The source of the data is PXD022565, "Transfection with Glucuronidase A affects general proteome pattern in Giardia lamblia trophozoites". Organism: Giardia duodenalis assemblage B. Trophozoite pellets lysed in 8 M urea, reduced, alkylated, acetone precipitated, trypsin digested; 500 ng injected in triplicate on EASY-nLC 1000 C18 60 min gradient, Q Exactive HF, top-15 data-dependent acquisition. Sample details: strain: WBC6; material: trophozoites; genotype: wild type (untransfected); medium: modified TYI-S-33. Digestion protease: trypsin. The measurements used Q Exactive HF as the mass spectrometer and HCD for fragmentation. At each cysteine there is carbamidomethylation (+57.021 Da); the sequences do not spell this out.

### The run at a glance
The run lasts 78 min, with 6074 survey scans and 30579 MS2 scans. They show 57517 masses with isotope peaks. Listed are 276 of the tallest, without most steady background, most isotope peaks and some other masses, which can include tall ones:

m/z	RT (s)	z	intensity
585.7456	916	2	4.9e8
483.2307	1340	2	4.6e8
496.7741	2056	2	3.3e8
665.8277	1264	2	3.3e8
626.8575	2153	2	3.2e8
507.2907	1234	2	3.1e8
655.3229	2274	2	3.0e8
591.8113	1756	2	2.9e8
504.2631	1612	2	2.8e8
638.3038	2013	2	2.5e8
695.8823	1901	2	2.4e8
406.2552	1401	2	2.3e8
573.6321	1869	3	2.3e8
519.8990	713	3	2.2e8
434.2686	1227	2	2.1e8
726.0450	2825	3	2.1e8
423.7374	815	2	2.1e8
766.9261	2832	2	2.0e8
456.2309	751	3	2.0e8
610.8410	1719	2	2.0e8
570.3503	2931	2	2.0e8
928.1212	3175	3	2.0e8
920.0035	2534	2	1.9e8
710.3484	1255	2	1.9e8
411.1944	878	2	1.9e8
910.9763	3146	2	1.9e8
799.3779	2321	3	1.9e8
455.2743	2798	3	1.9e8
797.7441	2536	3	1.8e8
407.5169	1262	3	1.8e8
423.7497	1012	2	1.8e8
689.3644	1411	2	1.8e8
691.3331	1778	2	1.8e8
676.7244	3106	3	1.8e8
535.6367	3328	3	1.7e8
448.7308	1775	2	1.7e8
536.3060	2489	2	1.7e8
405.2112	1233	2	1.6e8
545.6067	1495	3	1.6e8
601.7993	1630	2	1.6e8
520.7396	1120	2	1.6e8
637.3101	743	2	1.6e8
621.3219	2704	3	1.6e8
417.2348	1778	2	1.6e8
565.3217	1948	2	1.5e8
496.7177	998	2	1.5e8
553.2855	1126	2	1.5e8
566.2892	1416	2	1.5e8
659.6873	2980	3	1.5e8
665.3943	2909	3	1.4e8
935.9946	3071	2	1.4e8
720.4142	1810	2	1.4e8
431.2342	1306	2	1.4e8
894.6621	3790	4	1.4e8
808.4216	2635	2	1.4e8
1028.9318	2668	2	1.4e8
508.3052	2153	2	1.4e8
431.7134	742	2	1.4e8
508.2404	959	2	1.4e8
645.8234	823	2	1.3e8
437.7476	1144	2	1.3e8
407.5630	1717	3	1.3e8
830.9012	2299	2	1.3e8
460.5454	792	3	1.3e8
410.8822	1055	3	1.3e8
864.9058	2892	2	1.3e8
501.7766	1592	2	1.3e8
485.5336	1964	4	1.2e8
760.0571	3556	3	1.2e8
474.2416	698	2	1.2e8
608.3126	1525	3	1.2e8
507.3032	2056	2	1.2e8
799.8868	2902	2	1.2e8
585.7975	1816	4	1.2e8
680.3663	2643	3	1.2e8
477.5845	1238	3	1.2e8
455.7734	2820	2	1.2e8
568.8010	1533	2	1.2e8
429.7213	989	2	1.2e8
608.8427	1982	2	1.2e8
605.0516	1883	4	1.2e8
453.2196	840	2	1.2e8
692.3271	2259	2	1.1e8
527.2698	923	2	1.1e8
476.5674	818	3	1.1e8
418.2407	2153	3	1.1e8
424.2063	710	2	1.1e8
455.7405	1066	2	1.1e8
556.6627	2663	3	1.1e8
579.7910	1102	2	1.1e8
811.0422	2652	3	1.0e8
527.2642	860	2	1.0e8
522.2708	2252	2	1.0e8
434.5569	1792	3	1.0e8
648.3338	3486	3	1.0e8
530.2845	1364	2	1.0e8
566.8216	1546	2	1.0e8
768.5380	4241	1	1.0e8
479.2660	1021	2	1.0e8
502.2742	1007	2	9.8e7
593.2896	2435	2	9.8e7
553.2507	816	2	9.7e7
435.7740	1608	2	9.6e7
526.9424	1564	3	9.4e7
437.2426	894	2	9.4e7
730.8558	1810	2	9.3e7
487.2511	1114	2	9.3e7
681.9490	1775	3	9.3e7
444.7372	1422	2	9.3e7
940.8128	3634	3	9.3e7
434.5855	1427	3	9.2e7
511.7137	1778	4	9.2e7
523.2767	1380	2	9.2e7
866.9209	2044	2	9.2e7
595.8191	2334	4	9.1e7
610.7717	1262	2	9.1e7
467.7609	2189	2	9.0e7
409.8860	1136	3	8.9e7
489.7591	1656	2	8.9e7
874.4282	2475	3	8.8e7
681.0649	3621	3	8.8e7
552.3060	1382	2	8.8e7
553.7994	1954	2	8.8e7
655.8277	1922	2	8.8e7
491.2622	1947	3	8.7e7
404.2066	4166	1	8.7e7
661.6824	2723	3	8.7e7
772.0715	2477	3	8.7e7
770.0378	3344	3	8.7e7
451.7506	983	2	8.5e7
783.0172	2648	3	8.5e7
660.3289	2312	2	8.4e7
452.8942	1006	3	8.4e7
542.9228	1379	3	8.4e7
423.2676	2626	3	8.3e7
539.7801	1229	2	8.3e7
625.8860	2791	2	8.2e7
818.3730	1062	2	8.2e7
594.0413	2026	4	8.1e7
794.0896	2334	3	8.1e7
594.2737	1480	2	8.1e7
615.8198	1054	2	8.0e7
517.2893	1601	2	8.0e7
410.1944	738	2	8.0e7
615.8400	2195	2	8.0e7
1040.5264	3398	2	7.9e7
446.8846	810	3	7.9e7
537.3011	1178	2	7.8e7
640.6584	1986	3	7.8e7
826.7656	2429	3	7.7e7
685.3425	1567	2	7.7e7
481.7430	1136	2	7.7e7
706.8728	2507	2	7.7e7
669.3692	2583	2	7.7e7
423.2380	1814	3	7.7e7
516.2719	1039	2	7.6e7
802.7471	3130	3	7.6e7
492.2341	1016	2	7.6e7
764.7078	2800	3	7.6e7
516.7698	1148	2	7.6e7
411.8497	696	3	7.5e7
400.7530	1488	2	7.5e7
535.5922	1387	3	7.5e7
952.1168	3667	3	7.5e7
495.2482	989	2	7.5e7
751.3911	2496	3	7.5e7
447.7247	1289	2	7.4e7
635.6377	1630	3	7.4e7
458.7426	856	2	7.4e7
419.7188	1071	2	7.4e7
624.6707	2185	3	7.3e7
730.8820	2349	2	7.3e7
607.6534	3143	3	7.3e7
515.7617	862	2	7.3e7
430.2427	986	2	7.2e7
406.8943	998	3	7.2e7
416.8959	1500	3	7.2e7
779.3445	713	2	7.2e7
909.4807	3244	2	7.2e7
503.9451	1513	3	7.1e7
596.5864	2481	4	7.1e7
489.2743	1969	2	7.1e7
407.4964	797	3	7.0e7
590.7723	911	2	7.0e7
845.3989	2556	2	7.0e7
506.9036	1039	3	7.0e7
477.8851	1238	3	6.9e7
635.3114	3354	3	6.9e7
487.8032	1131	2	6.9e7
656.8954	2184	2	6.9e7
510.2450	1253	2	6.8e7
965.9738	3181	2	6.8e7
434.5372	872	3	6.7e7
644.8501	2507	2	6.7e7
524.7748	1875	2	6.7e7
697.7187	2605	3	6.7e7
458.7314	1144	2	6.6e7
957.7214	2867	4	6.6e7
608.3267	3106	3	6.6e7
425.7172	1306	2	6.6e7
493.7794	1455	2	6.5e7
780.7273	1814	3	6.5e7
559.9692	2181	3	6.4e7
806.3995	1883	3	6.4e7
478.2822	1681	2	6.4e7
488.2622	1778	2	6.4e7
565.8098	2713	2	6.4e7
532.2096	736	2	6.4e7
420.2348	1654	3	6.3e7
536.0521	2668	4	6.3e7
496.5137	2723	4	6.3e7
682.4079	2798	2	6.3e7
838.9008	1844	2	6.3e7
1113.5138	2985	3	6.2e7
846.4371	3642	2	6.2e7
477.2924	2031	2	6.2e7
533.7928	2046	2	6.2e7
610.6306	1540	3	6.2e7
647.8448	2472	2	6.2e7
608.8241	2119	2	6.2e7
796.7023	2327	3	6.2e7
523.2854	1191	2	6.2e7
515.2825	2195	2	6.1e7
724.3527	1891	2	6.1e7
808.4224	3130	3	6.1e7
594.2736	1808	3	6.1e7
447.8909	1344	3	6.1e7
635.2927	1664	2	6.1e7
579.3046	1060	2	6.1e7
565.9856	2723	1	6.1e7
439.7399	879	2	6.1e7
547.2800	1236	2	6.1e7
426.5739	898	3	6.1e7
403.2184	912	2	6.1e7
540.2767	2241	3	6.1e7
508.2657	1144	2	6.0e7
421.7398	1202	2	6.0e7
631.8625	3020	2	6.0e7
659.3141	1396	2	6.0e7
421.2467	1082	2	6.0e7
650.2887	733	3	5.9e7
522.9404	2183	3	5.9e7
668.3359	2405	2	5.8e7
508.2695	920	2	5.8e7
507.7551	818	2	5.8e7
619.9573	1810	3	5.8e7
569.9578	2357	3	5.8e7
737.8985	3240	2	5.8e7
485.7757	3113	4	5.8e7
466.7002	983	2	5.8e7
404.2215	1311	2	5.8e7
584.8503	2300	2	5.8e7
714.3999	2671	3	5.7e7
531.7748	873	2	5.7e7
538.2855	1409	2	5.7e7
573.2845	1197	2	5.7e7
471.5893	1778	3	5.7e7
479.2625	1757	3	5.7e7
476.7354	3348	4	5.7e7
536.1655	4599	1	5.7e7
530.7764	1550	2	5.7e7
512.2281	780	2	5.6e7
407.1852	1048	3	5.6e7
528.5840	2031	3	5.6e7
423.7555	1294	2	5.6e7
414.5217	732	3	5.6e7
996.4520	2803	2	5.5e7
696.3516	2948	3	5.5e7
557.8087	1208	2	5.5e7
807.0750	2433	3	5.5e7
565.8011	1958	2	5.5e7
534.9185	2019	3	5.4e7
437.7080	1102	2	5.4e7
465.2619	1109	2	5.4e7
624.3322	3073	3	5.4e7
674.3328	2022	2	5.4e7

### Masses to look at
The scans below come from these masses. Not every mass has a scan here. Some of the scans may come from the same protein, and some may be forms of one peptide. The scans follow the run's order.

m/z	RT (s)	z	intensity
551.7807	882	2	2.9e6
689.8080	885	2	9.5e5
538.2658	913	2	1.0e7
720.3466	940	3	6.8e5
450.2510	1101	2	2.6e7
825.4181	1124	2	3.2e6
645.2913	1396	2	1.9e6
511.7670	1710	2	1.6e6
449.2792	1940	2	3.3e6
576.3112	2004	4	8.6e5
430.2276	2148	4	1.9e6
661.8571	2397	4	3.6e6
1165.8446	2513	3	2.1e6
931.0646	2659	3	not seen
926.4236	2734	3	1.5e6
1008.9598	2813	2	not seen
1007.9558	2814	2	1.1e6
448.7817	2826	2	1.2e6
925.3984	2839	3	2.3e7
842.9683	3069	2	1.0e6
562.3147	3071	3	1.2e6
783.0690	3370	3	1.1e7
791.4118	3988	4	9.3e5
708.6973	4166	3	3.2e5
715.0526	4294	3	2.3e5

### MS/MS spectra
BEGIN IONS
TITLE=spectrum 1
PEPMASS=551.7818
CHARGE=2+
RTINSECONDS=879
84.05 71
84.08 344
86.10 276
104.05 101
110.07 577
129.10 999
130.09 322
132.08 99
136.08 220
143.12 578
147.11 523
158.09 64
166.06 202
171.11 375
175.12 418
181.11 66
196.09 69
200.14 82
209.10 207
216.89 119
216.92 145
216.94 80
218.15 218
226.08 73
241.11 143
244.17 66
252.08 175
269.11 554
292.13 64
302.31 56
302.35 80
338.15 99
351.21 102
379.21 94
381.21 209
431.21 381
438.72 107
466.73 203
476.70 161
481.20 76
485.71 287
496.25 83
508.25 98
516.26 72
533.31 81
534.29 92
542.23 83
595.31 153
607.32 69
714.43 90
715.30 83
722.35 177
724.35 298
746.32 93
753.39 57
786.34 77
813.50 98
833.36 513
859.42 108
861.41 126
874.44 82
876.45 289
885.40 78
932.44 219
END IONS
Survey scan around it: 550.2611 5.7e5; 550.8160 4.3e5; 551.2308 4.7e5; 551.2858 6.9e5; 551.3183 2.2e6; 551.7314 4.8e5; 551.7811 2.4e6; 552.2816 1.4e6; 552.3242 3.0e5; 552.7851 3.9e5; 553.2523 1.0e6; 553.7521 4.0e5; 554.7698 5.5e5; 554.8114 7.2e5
Possible identities:
#1 AVAHEVDYAK (prob. 99%)
Fragment annotation: 84.05 immonium E-H2O, 84.08 immonium K-NH3, 110.07 immonium H, 129.10 y1-H2O, 130.09 y1-NH3, 136.08 immonium Y, 143.12 a2, 147.11 y1, 171.11 b2, 181.11 int AH-CO, 200.14 y2-H2O, 209.10 int AH, 218.15 y2, 338.15 int AHE, 351.21 a4, 379.21 b4, 381.21 y3, 431.21 y7 2+, 466.73 y8 2+, 481.20 int HEVD, 496.25 y4, 508.25 b5, 516.26 y9 2+, 595.31 y5, 607.32 b6, 722.35 b7, 724.35 y6, 861.41 y7, 885.40 b8, 932.44 y8

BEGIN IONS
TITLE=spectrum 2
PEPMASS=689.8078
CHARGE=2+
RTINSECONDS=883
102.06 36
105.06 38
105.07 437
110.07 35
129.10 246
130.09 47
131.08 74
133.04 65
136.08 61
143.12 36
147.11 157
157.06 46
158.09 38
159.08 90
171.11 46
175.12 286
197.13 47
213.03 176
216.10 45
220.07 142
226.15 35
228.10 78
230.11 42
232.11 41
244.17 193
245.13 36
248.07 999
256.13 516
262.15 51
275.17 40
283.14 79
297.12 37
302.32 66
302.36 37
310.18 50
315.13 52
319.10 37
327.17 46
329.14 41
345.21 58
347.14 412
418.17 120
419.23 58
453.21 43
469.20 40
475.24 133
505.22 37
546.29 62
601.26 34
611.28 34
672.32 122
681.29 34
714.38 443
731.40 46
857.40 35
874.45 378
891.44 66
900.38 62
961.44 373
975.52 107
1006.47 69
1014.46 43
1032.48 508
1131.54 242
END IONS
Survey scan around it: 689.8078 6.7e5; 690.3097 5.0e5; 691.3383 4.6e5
Possible identities:
#1 SCVASCPANSTPK (prob. 99%)
Fragment annotation: 129.10 y1-H2O, 130.09 y1-NH3, 131.08 int AS-CO, 133.04 immonium C(cam), 143.12 int VA-CO, 147.11 y1, 159.08 int AS, 171.11 int VA, 220.07 a2, 226.15 y2-H2O, 244.17 y2, 248.07 b2, 283.14 int PAN, 345.21 y3, 347.14 b3, 418.17 b4, 546.29 y5, 714.38 y7, 961.44 y9, 1014.46 y10-H2O, 1032.48 y10, 1131.54 y11

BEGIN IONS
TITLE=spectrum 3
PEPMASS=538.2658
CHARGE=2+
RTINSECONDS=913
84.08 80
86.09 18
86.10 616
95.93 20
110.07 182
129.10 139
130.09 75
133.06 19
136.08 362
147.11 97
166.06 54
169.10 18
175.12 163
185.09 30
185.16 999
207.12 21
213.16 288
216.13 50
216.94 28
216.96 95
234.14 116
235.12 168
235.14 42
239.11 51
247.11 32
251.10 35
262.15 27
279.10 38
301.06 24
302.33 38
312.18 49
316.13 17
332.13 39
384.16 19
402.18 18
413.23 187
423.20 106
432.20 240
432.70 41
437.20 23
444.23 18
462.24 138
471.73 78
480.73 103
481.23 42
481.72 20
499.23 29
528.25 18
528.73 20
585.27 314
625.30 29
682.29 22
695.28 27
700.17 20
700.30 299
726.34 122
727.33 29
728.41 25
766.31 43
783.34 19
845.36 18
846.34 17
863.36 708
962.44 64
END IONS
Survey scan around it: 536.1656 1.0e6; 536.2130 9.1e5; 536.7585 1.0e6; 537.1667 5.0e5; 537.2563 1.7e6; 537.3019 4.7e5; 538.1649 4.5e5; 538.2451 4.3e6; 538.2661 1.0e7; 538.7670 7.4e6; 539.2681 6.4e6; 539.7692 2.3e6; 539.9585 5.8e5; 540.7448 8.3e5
Possible identities:
#1 LVYDGDTHR (prob. 90%)
Fragment annotation: 86.10 immonium L/I, 110.07 immonium H, 136.08 immonium Y, 175.12 y1, 185.16 a2, 213.16 b2, 239.11 int TH, 251.10 int YD-CO, 279.10 int YD, 312.18 y2, 413.23 y3, 481.72 y8 2+, 528.25 y4, 585.27 y5, 682.29 y6-H2O, 700.30 y6, 845.36 y7-H2O, 846.34 y7-NH3, 863.36 y7

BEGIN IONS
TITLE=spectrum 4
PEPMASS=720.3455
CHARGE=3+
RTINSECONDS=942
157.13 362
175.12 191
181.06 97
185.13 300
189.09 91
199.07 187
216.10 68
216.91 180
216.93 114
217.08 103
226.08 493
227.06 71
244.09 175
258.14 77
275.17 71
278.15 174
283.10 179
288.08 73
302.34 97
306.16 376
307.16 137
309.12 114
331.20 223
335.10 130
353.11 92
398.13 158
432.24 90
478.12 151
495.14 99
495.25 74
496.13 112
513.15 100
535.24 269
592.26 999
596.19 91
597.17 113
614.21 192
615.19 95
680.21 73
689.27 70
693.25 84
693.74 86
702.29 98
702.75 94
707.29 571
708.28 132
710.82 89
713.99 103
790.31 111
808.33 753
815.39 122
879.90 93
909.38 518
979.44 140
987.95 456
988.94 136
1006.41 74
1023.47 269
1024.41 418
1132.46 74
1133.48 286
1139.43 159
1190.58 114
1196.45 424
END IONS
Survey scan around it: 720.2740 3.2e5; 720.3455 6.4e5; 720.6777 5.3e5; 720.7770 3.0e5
Possible identities:
#1 IASEETNSHGGPTTSNSTIQK (prob. 90%)
Fragment annotation: 157.13 a2, 185.13 b2, 258.14 y2-NH3, 275.17 y2, 815.39 y16 2+, 879.90 y17 2+, 979.44 y19-NH3 2+, 987.95 y19 2+, 1023.47 y20 2+, 1190.58 y12
Further peaks fit a co-eluting peptide: ENGDDTTDGPCMK/2 at m/z 720.27, with 244.09 b2, 278.15 y2, 592.26 y5, 808.33 y7, 909.38 y8, 1024.41 y9, 1139.43 y10, 1196.45 y11

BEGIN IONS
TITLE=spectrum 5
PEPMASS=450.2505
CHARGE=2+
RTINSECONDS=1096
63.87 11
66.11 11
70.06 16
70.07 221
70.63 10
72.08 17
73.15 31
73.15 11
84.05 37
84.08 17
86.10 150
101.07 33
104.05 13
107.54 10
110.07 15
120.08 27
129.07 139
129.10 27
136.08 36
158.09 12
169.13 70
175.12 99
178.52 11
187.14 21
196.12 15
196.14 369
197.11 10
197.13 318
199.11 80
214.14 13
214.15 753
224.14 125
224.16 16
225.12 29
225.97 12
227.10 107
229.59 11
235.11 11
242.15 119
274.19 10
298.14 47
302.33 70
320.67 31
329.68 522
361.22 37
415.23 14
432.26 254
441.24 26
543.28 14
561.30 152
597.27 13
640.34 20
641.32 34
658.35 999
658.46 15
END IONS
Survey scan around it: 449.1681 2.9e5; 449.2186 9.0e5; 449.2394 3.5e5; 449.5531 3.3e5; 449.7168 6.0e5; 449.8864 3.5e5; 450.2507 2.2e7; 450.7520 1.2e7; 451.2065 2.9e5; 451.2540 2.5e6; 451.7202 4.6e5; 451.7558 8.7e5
Possible identities:
#1 QIPEASVR (prob. 99%)
Fragment annotation: 70.07 immonium P, 72.08 immonium V, 84.05 immonium E-H2O, 86.10 immonium L/I, 101.07 a1, 158.09 y1-NH3, 175.12 y1, 199.11 int PE-CO, 214.15 a2, 224.14 b2-H2O, 225.12 b2-NH3, 227.10 int PE, 242.15 b2, 274.19 y2, 298.14 int PEA, 320.67 y6-H2O 2+, 329.68 y6 2+, 361.22 y3, 415.23 y4-NH3, 432.26 y4, 441.24 parent-H2O 2+, 543.28 y5-H2O, 561.30 y5, 640.34 y6-H2O, 641.32 y6-NH3, 658.35 y6

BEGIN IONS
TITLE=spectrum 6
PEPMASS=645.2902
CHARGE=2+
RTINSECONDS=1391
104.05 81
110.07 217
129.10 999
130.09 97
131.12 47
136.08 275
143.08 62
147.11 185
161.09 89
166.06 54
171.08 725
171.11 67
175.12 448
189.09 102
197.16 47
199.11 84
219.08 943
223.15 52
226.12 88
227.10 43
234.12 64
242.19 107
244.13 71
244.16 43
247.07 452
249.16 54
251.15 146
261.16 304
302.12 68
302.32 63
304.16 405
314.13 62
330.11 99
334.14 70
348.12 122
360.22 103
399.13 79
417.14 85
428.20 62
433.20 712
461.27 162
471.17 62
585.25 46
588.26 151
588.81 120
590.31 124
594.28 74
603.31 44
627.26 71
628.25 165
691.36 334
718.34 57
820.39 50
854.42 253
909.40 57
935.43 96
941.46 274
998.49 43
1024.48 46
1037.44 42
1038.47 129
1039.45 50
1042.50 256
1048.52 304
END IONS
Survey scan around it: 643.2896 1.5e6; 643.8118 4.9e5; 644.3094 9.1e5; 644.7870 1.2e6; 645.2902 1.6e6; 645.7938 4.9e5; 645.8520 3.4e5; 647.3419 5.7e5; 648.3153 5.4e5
Possible identities:
#1 DMTSYTETVNK as its M+1 isotope (prob. 90%)
Fragment annotation: 104.05 immonium M, 129.10 y1-H2O, 130.09 y1-NH3, 136.08 immonium Y, 147.11 y1, 219.08 a2, 244.13 y2-NH3, 247.07 b2, 261.16 y2, 330.11 b3-H2O, 348.12 b3, 360.22 y3, 417.14 b4-H2O, 461.27 y4, 590.31 y5, 691.36 y6, 854.42 y7, 941.46 y8, 1042.50 y9

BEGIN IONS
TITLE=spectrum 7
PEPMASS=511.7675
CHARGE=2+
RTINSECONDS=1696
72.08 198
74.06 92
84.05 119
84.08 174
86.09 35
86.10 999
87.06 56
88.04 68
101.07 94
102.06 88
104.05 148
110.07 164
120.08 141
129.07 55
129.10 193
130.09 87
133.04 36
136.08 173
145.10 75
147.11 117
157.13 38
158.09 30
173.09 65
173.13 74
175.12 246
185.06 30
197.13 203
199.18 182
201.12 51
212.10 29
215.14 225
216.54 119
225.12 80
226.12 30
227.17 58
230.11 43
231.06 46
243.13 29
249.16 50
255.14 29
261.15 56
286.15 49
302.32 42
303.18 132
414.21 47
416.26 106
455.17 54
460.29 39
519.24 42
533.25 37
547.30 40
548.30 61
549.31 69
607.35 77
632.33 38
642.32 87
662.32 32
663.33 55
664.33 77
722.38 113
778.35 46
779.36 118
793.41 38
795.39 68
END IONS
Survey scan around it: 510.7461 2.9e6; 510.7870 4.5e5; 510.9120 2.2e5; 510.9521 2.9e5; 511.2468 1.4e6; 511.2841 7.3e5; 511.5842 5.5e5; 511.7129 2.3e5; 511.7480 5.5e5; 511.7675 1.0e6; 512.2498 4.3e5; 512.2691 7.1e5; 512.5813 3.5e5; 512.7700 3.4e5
Possible identities:
#1 GATADFATLR (prob. 99%)
Fragment annotation: 74.06 immonium T, 86.10 immonium L/I, 88.04 immonium D, 101.07 a2, 120.08 immonium F, 129.07 b2, 158.09 y1-NH3, 175.12 y1, 212.10 b3-H2O, 230.11 b3, 460.29 y4, 607.35 y5, 722.38 y6, 793.41 y7

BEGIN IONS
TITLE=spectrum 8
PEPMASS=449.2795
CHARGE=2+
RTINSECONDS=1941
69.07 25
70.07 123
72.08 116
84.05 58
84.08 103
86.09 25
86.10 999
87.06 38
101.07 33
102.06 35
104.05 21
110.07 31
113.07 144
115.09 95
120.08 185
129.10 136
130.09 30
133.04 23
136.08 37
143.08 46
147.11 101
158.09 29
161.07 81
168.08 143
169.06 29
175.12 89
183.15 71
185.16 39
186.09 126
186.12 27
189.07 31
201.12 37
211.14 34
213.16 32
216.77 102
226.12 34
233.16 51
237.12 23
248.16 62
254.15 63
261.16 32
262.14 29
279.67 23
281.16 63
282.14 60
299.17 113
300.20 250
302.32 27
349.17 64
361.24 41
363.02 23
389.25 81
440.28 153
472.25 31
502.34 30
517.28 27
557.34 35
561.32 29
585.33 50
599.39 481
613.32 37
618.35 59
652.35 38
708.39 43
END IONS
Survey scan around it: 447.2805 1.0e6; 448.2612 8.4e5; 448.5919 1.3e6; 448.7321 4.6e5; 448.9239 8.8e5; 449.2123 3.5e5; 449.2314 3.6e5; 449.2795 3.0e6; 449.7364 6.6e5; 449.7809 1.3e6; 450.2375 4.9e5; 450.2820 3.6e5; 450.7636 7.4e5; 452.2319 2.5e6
Possible identities:
#1 QGIPITIR (prob. 99%)
Fragment annotation: 70.07 immonium P, 84.05 immonium Q-NH3, 86.10 immonium L/I, 101.07 a1, 158.09 a2, 168.08 b2-H2O, 169.06 b2-NH3, 175.12 y1, 183.15 int IP-CO, 186.09 b2, 211.14 int IP, 281.16 b3-H2O, 282.14 b3-NH3, 299.17 b3, 300.20 y5 2+, 389.25 y3, 440.28 parent-H2O 2+, 502.34 y4, 599.39 y5

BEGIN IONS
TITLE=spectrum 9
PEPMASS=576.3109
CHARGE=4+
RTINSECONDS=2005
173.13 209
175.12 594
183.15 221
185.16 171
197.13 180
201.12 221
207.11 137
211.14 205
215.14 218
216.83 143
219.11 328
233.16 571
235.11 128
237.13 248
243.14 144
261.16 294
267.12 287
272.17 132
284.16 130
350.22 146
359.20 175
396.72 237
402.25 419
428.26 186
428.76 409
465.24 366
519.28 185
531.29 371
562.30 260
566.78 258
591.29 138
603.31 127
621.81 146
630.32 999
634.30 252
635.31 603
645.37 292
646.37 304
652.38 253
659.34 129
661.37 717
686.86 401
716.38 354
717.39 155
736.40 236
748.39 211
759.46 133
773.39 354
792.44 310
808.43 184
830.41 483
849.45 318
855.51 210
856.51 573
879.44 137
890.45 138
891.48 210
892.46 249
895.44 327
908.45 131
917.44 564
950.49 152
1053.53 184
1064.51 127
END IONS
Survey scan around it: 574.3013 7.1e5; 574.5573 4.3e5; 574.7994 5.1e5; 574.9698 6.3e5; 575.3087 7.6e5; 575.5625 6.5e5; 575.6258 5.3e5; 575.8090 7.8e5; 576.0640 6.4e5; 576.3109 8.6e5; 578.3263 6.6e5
Possible identities: unassigned

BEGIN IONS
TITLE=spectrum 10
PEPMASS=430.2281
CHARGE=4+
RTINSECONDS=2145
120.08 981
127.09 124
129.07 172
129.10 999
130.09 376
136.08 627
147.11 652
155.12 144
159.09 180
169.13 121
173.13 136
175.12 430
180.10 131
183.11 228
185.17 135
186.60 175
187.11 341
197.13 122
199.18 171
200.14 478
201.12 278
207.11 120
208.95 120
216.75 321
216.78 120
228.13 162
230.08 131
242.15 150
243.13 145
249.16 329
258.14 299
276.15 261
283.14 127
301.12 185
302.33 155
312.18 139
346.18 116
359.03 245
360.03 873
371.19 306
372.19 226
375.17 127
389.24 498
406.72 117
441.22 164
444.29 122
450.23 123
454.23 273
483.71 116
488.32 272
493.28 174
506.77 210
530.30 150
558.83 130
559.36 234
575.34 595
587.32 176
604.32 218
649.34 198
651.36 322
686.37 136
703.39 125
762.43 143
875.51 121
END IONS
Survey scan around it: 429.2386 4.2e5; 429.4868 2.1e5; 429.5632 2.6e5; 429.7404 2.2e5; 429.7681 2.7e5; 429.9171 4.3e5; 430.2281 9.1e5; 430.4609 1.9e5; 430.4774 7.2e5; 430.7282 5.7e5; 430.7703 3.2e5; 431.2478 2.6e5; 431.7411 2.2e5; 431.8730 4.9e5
Possible identities:
#1 AGDGVSDIQLIHDLHK (prob. 90%)
From: NH3-dependent NAD synthetase (QR46_4145, A0A132NPH9)
Fragment annotation: 129.07 b2, 129.10 y1-H2O, 130.09 y1-NH3, 147.11 y1, 301.12 b4, 493.28 y8-H2O 2+, 558.83 y9 2+, 649.34 y5, 762.43 y6, 875.51 y7

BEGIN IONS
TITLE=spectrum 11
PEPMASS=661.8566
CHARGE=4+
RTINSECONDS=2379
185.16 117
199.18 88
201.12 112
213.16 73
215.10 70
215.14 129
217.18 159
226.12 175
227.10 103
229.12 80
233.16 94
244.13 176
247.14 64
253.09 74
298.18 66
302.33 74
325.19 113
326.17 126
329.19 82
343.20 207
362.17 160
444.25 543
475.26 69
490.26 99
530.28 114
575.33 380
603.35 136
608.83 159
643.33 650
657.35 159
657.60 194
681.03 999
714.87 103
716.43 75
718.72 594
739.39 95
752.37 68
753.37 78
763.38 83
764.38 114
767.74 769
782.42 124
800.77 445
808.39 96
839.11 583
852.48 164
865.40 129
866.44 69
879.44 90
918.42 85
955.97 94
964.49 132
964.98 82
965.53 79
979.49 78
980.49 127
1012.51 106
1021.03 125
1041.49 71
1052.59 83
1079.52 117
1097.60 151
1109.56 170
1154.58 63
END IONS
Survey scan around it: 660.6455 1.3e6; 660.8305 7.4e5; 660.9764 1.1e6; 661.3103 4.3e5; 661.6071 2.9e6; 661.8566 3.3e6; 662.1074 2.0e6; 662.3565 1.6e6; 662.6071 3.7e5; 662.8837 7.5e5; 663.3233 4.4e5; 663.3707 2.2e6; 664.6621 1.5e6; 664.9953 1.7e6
Possible identities:
#1 KDVFIIGATNRPDTIDSALMRPGR as its M+1 isotope (prob. 90%)
Fragment annotation: 201.12 int ID-CO, 215.10 int DV, 215.14 int TI, 226.12 b2-H2O, 227.10 b2-NH3, 229.12 int ID, 244.13 b2, 247.14 int VF, 325.19 b3-H2O, 326.17 b3-NH3, 329.19 y3, 343.20 b3, 362.17 int DVF, 444.25 y8 2+, 475.26 int DVFI, 490.26 b4, 603.35 b5, 608.83 y11 2+, 643.33 y18 3+, 657.35 parent-NH3 4+, 657.60 parent-NH3 4+ isotope, 681.03 y19 3+, 714.87 y13 2+, 716.43 b6, 718.72 y20 3+, 767.74 y21 3+, 800.77 y22 3+, 839.11 y23 3+, 955.97 y18-NH3 2+, 964.49 y18 2+, 1012.51 y19-NH3 2+, 1021.03 y19 2+, 1097.60 y10-H2O

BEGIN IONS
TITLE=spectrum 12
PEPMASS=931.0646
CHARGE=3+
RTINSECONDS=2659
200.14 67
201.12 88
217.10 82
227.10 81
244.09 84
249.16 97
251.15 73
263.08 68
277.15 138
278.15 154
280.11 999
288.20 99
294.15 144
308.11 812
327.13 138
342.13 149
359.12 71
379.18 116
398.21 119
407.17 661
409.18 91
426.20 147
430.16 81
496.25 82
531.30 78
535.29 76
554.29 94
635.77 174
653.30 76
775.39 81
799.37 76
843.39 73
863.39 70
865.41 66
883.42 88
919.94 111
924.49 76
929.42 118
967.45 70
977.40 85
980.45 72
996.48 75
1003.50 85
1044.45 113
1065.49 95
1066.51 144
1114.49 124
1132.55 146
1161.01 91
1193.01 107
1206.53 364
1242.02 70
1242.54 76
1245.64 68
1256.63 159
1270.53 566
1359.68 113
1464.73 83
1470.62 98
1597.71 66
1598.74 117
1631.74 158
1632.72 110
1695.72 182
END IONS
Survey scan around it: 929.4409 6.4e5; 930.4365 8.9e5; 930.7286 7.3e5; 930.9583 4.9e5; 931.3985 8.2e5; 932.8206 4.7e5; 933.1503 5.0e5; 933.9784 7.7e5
Possible identities:
#1 CFVMNEDAKPDNVPEDFEMLDM[Oxidation]K as its M+1 isotope (prob. 75%)
#2 CFVMN[Deamidated]EDAKPDNVPEDFEMLDM[Oxidation]K (prob. 10%)
Fragment annotation for the leading candidate: 200.14 int AK, 227.10 int PE, 244.09 int NE, 280.11 a2, 294.15 y2, 308.11 b2, 327.13 int PDN, 342.13 int PED, 359.12 int NED, 379.18 a3, 407.17 b3, 409.18 y3, 426.20 int PDNV, 430.16 int NEDA, 635.77 y10 2+, 653.30 y5, 865.41 y7-CH4SO, 929.42 y7, 1044.45 y8, 1206.53 y10-CH4SO, 1270.53 y10, 1695.72 y14

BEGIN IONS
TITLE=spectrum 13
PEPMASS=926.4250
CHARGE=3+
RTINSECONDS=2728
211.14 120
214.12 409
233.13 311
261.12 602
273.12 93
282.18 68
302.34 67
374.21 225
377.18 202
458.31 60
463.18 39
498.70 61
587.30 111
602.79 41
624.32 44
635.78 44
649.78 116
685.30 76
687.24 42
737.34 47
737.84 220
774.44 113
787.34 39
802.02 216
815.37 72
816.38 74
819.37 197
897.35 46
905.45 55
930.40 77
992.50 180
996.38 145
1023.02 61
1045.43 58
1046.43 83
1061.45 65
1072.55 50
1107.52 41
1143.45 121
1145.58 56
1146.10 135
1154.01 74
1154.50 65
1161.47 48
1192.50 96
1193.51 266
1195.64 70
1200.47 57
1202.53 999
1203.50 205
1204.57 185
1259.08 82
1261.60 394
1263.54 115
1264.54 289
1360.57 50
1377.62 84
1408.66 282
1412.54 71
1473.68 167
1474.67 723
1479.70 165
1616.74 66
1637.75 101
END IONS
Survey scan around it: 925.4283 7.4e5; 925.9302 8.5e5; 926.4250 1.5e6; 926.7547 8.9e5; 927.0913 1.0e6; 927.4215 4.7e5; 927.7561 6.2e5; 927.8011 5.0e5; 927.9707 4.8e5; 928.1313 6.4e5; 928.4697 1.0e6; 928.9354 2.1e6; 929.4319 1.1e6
Possible identities:
#1 YPIPGENCETHAFGPDSMGCVGLLR (prob. 99%)
Fragment annotation: 211.14 int PI, 233.13 a2, 261.12 b2, 374.21 b3, 458.31 y4, 602.79 y11 2+, 649.78 b11 2+, 685.30 b12 2+, 687.24 int PGENCE, 774.44 y7, 787.34 b14 2+, 802.02 y22 3+, 905.45 y8, 992.50 y9, 1107.52 y10, 1154.01 y21 2+, 1161.47 b10, 1193.51 y22-H2O 2+, 1202.53 y22 2+, 1204.57 y11, 1259.08 y23 2+, 1261.60 y12, 1408.66 y13, 1479.70 y14, 1616.74 y15

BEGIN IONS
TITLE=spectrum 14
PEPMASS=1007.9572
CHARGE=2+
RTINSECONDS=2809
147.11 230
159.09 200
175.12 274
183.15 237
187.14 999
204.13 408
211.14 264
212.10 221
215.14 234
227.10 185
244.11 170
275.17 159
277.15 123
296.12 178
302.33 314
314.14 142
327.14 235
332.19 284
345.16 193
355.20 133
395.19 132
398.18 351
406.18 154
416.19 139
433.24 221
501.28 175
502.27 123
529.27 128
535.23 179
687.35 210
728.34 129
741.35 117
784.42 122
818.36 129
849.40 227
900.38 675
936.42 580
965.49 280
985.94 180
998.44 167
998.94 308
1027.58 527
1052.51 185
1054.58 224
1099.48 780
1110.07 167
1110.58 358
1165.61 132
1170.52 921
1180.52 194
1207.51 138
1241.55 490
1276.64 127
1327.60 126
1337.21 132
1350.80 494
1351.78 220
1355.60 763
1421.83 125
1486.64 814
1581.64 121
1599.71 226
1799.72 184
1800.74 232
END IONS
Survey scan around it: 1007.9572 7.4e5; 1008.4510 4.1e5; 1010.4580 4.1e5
Possible identities:
#1 GWTALMNAAYSNTVECAR (prob. 99%)
Fragment annotation: 159.09 immonium W, 175.12 y1, 244.11 b2, 327.14 b3-H2O, 345.16 b3, 398.18 b4-H2O, 406.18 y3, 416.19 b4, 501.28 a5, 529.27 b5, 535.23 y4, 849.40 y7, 936.42 y8, 998.94 parent-H2O 2+, 1099.48 y9, 1170.52 y10, 1241.55 y11, 1355.60 y12, 1486.64 y13, 1599.71 y14

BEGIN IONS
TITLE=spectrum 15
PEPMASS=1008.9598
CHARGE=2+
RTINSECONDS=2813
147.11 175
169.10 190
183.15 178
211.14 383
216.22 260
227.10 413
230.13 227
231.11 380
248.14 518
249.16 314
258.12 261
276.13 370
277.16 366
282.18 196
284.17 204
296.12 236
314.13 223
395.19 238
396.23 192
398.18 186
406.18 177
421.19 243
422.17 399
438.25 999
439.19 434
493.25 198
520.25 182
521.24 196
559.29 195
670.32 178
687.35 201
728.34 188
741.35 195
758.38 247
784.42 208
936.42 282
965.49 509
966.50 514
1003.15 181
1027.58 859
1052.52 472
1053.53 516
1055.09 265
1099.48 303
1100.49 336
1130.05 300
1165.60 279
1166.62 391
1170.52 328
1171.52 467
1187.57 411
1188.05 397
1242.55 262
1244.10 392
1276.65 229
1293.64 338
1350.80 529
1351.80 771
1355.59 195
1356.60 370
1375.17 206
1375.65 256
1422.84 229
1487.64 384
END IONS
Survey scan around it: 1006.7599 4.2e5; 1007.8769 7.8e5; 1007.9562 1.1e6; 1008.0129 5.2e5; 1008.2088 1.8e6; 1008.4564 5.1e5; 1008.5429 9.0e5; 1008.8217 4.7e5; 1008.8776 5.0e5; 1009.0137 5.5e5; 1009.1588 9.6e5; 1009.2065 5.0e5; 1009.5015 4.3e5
Possible identities:
#1 GWTALMN[Deamidated]AAYSNTVECAR as its M+1 isotope (prob. 65%)
#2 GWTALMNAAYSNTVECAR as its M+2 isotope (prob. 10%)
Fragment annotation for the leading candidate: 398.18 b4-H2O, 406.18 y3, 936.42 y8, 1099.48 y9, 1100.49 y9 isotope, 1170.52 y10, 1171.52 y10 isotope, 1356.60 y12, 1487.64 y13

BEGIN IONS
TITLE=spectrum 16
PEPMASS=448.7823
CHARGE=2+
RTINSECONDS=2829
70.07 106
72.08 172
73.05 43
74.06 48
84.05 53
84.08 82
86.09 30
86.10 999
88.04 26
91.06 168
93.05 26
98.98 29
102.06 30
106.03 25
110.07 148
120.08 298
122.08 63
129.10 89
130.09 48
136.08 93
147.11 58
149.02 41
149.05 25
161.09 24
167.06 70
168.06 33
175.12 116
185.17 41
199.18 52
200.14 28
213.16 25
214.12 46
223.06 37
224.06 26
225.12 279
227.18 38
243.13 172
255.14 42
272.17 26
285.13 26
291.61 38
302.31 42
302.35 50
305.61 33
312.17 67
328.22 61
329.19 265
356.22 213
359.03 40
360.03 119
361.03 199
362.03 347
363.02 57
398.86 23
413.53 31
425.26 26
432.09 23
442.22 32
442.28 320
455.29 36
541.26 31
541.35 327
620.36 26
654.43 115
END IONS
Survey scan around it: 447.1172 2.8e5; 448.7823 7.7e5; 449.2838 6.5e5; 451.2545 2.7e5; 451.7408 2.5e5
Possible identities:
#1 [Acetyl]-SLLVLGPR (prob. 99%)
Fragment annotation: 70.07 immonium P, 72.08 immonium V, 86.10 immonium L/I, 102.06 a1, 175.12 y1, 185.17 int LV-CO, 199.18 int LL-CO, 213.16 int LV, 225.12 b2-H2O, 227.18 int LL, 243.13 b2, 255.14 y2-NH3, 272.17 y2, 312.17 y3-NH3, 328.22 a3, 329.19 y3, 356.22 b3, 425.26 y4-NH3, 442.28 y4, 455.29 b4, 541.35 y5, 654.43 y6

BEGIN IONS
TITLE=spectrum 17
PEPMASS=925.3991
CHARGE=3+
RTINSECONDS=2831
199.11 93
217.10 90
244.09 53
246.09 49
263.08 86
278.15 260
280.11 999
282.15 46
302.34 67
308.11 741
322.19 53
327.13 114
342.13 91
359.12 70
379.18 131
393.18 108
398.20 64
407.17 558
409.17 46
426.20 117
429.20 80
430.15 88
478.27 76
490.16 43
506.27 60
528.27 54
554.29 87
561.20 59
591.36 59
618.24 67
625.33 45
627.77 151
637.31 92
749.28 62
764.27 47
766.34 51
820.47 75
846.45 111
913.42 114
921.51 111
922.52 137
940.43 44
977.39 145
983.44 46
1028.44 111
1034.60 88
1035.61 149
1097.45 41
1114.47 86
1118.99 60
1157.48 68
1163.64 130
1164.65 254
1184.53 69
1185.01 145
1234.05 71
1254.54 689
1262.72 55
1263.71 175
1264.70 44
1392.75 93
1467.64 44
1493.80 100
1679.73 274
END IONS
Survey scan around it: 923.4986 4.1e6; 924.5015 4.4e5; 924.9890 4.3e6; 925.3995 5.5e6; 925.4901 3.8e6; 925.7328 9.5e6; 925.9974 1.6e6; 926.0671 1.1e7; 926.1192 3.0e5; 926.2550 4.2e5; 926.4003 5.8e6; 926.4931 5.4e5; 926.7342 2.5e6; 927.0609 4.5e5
Possible identities:
#1 CFVMNEDAKPDNVPEDFEMLDMK (prob. 99%)
Fragment annotation: 244.09 int NE, 246.09 int MN, 278.15 y2, 280.11 a2, 308.11 b2, 327.13 int PDN, 342.13 int PED, 359.12 int NED, 379.18 a3, 393.18 y3, 407.17 b3, 426.20 int PDNV, 490.16 int MNED, 506.27 y4, 627.77 y10 2+, 637.31 y5, 749.28 int PEDFEM, 764.27 b6-NH3, 766.34 y6, 913.42 y7, 1028.44 y8, 1118.99 y19 2+, 1157.48 y9, 1234.05 y21 2+, 1254.54 y10, 1467.64 y12, 1679.73 y14
Further peaks fit a co-eluting peptide: GTPTTEVELTTQLGVFR/2 at m/z 924.99, with 322.19 y2, 478.27 y4, 591.36 y5, 820.47 y7, 921.51 y8, 1034.60 y9, 1163.64 y10

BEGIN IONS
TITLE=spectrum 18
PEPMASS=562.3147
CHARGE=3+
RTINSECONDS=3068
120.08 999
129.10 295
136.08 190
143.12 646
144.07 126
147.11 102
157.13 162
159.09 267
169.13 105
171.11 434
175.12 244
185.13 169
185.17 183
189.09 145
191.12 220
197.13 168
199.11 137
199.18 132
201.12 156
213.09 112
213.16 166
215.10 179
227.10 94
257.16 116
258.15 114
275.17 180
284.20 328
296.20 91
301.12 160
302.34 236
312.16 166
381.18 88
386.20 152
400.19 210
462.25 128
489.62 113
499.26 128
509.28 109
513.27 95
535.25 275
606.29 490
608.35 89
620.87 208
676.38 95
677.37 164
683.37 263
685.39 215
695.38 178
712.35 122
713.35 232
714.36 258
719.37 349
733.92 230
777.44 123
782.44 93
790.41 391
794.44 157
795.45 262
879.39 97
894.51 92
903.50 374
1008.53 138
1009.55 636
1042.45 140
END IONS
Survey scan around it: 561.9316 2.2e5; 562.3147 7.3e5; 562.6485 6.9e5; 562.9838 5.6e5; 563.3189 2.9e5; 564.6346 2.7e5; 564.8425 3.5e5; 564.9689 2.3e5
Possible identities:
#1 AVIVGNEVLALAMEQK (prob. 99%)
Fragment annotation: 129.10 y1-H2O, 143.12 a2, 147.11 y1, 171.11 b2, 257.16 y2-H2O, 258.15 y2-NH3, 275.17 y2, 284.20 b3, 386.20 y3-H2O, 535.25 y4, 606.29 y5, 683.37 b7, 719.37 y6, 782.44 b8, 790.41 y7, 903.50 y8

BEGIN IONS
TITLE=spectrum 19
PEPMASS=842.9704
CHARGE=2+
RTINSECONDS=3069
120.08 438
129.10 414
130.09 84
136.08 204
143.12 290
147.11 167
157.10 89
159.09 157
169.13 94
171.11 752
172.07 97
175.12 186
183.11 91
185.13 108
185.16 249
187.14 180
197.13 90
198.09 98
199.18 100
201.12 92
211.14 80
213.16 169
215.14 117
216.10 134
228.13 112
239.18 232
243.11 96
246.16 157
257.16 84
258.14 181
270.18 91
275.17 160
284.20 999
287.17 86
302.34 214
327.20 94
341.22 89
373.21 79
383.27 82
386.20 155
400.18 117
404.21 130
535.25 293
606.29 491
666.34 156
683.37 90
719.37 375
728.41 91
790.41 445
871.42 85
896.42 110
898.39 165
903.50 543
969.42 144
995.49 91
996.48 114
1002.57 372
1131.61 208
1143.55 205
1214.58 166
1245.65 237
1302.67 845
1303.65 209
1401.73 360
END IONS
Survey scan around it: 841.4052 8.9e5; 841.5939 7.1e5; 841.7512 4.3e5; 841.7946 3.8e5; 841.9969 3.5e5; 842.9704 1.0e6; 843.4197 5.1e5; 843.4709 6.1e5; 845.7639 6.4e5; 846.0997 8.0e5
The same neutral mass as scan 18, in a different charge state and at about the same time. Recurring here: scan 18's b7, y1, y2, y4, y5, y6, y7 and y8.
Possible identities:
#1 AVIVGNEVLALAMEQK (prob. 99%)
Fragment annotation: 129.10 y1-H2O, 130.09 y1-NH3, 143.12 a2, 147.11 y1, 157.10 int VG, 171.11 b2, 172.07 int GN, 185.13 int LA, 185.16 int VI-CO, 213.16 int VI, 257.16 y2-H2O, 258.14 y2-NH3, 270.18 int IVG, 275.17 y2, 284.20 b3, 383.27 b4, 386.20 y3-H2O, 400.18 int VGNE, 404.21 y3, 535.25 y4, 606.29 y5, 666.34 b7-NH3, 683.37 b7, 719.37 y6, 790.41 y7, 903.50 y8, 1002.57 y9, 1131.61 y10, 1245.65 y11, 1302.67 y12, 1401.73 y13

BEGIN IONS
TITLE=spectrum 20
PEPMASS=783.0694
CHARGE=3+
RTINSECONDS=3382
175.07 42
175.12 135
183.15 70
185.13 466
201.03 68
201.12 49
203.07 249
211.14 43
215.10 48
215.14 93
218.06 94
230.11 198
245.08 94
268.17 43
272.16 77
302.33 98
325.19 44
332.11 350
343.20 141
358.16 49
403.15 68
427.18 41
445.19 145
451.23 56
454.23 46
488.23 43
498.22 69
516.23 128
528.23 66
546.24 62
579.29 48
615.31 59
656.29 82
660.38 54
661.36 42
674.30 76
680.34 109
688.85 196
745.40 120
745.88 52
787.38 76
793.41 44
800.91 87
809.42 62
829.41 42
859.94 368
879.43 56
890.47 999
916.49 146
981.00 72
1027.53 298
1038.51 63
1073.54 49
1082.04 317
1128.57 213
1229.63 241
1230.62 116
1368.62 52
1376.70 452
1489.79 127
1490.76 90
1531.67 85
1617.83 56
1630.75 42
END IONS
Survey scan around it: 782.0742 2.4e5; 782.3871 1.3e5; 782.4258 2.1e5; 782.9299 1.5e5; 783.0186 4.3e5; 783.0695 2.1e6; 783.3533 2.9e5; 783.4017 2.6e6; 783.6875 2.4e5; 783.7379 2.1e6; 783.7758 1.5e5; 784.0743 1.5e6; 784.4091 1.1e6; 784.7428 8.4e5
Possible identities:
#1 AISDEITQIFTTHPLTQFER (prob. 99%)
Fragment annotation: 175.07 int SD-CO, 175.12 y1, 183.15 int PL-CO, 185.13 b2, 201.12 int IS, 203.07 int SD, 211.14 int PL, 215.14 int IT, 230.11 int TQ, 245.08 int DE, 272.16 b3, 332.11 int SDE, 343.20 int ITQ, 358.16 int DEI, 445.19 int ISDE, 451.23 y3, 488.23 a5, 498.22 b5-H2O, 516.23 b5, 579.29 y4, 615.31 y10 2+, 680.34 y5, 688.85 y11 2+, 745.40 y12 2+, 793.41 y6, 800.91 y13-NH3 2+, 809.42 y13 2+, 859.94 y14 2+, 890.47 y7, 916.49 y15 2+, 981.00 y16 2+, 1027.53 y8, 1038.51 y17 2+, 1073.54 y18-NH3 2+, 1082.04 y18 2+, 1128.57 y9, 1229.63 y10, 1376.70 y11, 1489.79 y12, 1617.83 y13

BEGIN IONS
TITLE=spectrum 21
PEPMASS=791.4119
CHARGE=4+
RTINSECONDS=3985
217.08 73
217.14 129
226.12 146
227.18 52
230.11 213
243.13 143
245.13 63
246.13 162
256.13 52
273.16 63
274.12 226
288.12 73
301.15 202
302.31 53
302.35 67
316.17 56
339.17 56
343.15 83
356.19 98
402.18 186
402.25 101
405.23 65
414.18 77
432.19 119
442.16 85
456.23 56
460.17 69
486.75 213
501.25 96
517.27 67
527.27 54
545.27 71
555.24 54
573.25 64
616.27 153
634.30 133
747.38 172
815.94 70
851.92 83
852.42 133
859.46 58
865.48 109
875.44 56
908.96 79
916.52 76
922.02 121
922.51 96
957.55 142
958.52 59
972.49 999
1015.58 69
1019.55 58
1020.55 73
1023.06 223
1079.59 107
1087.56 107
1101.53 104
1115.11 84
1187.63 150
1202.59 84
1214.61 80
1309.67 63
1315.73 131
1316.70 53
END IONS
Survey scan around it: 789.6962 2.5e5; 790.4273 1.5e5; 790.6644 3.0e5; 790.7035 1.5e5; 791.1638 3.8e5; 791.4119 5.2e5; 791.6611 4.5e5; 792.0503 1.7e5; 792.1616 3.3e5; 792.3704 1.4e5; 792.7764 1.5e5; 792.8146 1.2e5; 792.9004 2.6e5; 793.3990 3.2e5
Possible identities:
#1 ASAAMLGDSEAIMAIVSEVKGDVSALKDQVR as its M+1 isotope (prob. 99%)
Fragment annotation: 230.11 b3, 273.16 a4, 274.12 int AAM, 288.12 int SEA, 301.15 b4, 316.17 int AML, 402.25 y3, 414.18 b5-H2O, 432.19 b5, 517.27 y4, 527.27 b6-H2O, 545.27 b6, 815.94 y15 2+, 865.48 y16 2+, 916.52 y8, 922.02 y17 2+, 957.55 y18 2+, 1015.58 y9, 1023.06 y19 2+, 1079.59 y20 2+, 1115.11 y21 2+, 1187.63 y11, 1202.59 b25 2+, 1315.73 y12

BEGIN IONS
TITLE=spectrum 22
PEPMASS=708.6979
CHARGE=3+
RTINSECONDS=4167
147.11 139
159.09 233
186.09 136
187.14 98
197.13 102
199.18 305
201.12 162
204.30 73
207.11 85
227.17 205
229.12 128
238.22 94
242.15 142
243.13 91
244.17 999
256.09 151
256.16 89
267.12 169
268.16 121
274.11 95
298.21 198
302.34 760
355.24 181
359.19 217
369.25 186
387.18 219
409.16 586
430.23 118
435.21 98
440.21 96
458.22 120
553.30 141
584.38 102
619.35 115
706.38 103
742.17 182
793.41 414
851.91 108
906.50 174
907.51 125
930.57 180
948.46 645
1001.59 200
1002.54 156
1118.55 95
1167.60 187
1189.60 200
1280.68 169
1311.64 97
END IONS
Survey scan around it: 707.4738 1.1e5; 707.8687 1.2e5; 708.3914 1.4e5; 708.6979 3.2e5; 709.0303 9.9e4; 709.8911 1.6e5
Possible identities: unknown

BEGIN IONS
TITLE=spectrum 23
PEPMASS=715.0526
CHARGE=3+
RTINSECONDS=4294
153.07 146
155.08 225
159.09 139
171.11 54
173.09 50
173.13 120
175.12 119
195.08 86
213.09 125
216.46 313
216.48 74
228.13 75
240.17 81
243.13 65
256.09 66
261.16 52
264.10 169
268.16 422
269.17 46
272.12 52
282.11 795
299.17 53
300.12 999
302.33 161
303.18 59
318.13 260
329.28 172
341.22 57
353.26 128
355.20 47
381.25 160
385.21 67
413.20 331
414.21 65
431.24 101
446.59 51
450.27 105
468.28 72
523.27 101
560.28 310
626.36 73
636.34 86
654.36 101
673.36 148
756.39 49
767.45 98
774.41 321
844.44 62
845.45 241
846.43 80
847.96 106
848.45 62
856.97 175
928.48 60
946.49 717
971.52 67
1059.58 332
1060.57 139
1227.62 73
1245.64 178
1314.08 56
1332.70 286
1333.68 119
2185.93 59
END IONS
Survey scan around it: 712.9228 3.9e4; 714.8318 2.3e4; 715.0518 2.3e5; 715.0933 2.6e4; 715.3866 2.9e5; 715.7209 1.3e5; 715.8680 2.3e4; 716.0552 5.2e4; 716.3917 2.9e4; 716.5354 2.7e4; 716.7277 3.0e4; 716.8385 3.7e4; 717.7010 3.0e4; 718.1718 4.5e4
Possible identities:
#1 [Acetyl]-STSLPGLLSWITATIEQQR (prob. 99%)
Fragment annotation: 155.08 int PG, 159.09 immonium W, 171.11 int GL, 173.09 int TA, 175.12 y1, 213.09 b2-H2O, 243.13 int IE, 268.16 int LPG, 300.12 b3-H2O, 303.18 y2, 318.13 b3, 381.25 int LPGL, 413.20 b4-H2O, 414.21 y3-NH3, 431.24 y3, 468.28 int PGLLS, 560.28 y4, 654.36 int PGLLSW, 673.36 y5, 756.39 y6-H2O, 774.41 y6, 845.45 y7, 847.96 y15-H2O 2+, 848.45 y15-NH3 2+, 856.97 y15 2+, 928.48 y8-H2O, 946.49 y8, 1059.58 y9, 1245.64 y10, 1332.70 y11

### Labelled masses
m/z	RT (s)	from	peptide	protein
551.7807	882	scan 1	AVAHEVDYAK	-
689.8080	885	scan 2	SCVASCPANSTPK	-
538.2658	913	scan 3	LVYDGDTHR	-
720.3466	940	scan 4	IASEETNSHGGPTTSNSTIQK	-
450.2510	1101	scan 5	QIPEASVR	-
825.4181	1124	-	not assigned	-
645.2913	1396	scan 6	DMTSYTETVNK as its M+1 isotope	-
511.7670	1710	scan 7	GATADFATLR	-
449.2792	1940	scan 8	QGIPITIR	-
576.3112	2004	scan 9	not assigned	-
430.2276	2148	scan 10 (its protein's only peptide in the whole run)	AGDGVSDIQLIHDLHK	NH3-dependent NAD synthetase (A0A132NPH9) (rests on one peptide)
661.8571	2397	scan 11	KDVFIIGATNRPDTIDSALMRPGR as its M+1 isotope	-
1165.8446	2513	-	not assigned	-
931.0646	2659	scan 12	CFVMNEDAKPDNVPEDFEMLDM[Oxidation]K as its M+1 isotope (uncertain)	-
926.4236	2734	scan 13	YPIPGENCETHAFGPDSMGCVGLLR	-
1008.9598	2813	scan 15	GWTALMN[Deamidated]AAYSNTVECAR as its M+1 isotope (uncertain)	-
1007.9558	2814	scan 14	GWTALMNAAYSNTVECAR	-
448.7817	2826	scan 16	[Acetyl]-SLLVLGPR	-
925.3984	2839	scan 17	CFVMNEDAKPDNVPEDFEMLDMK	-
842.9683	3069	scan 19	AVIVGNEVLALAMEQK	-
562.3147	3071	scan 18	AVIVGNEVLALAMEQK	-
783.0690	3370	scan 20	AISDEITQIFTTHPLTQFER	-
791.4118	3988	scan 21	ASAAMLGDSEAIMAIVSEVKGDVSALKDQVR as its M+1 isotope	-
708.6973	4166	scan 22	not assigned	-
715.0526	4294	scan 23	[Acetyl]-STSLPGLLSWITATIEQQR	-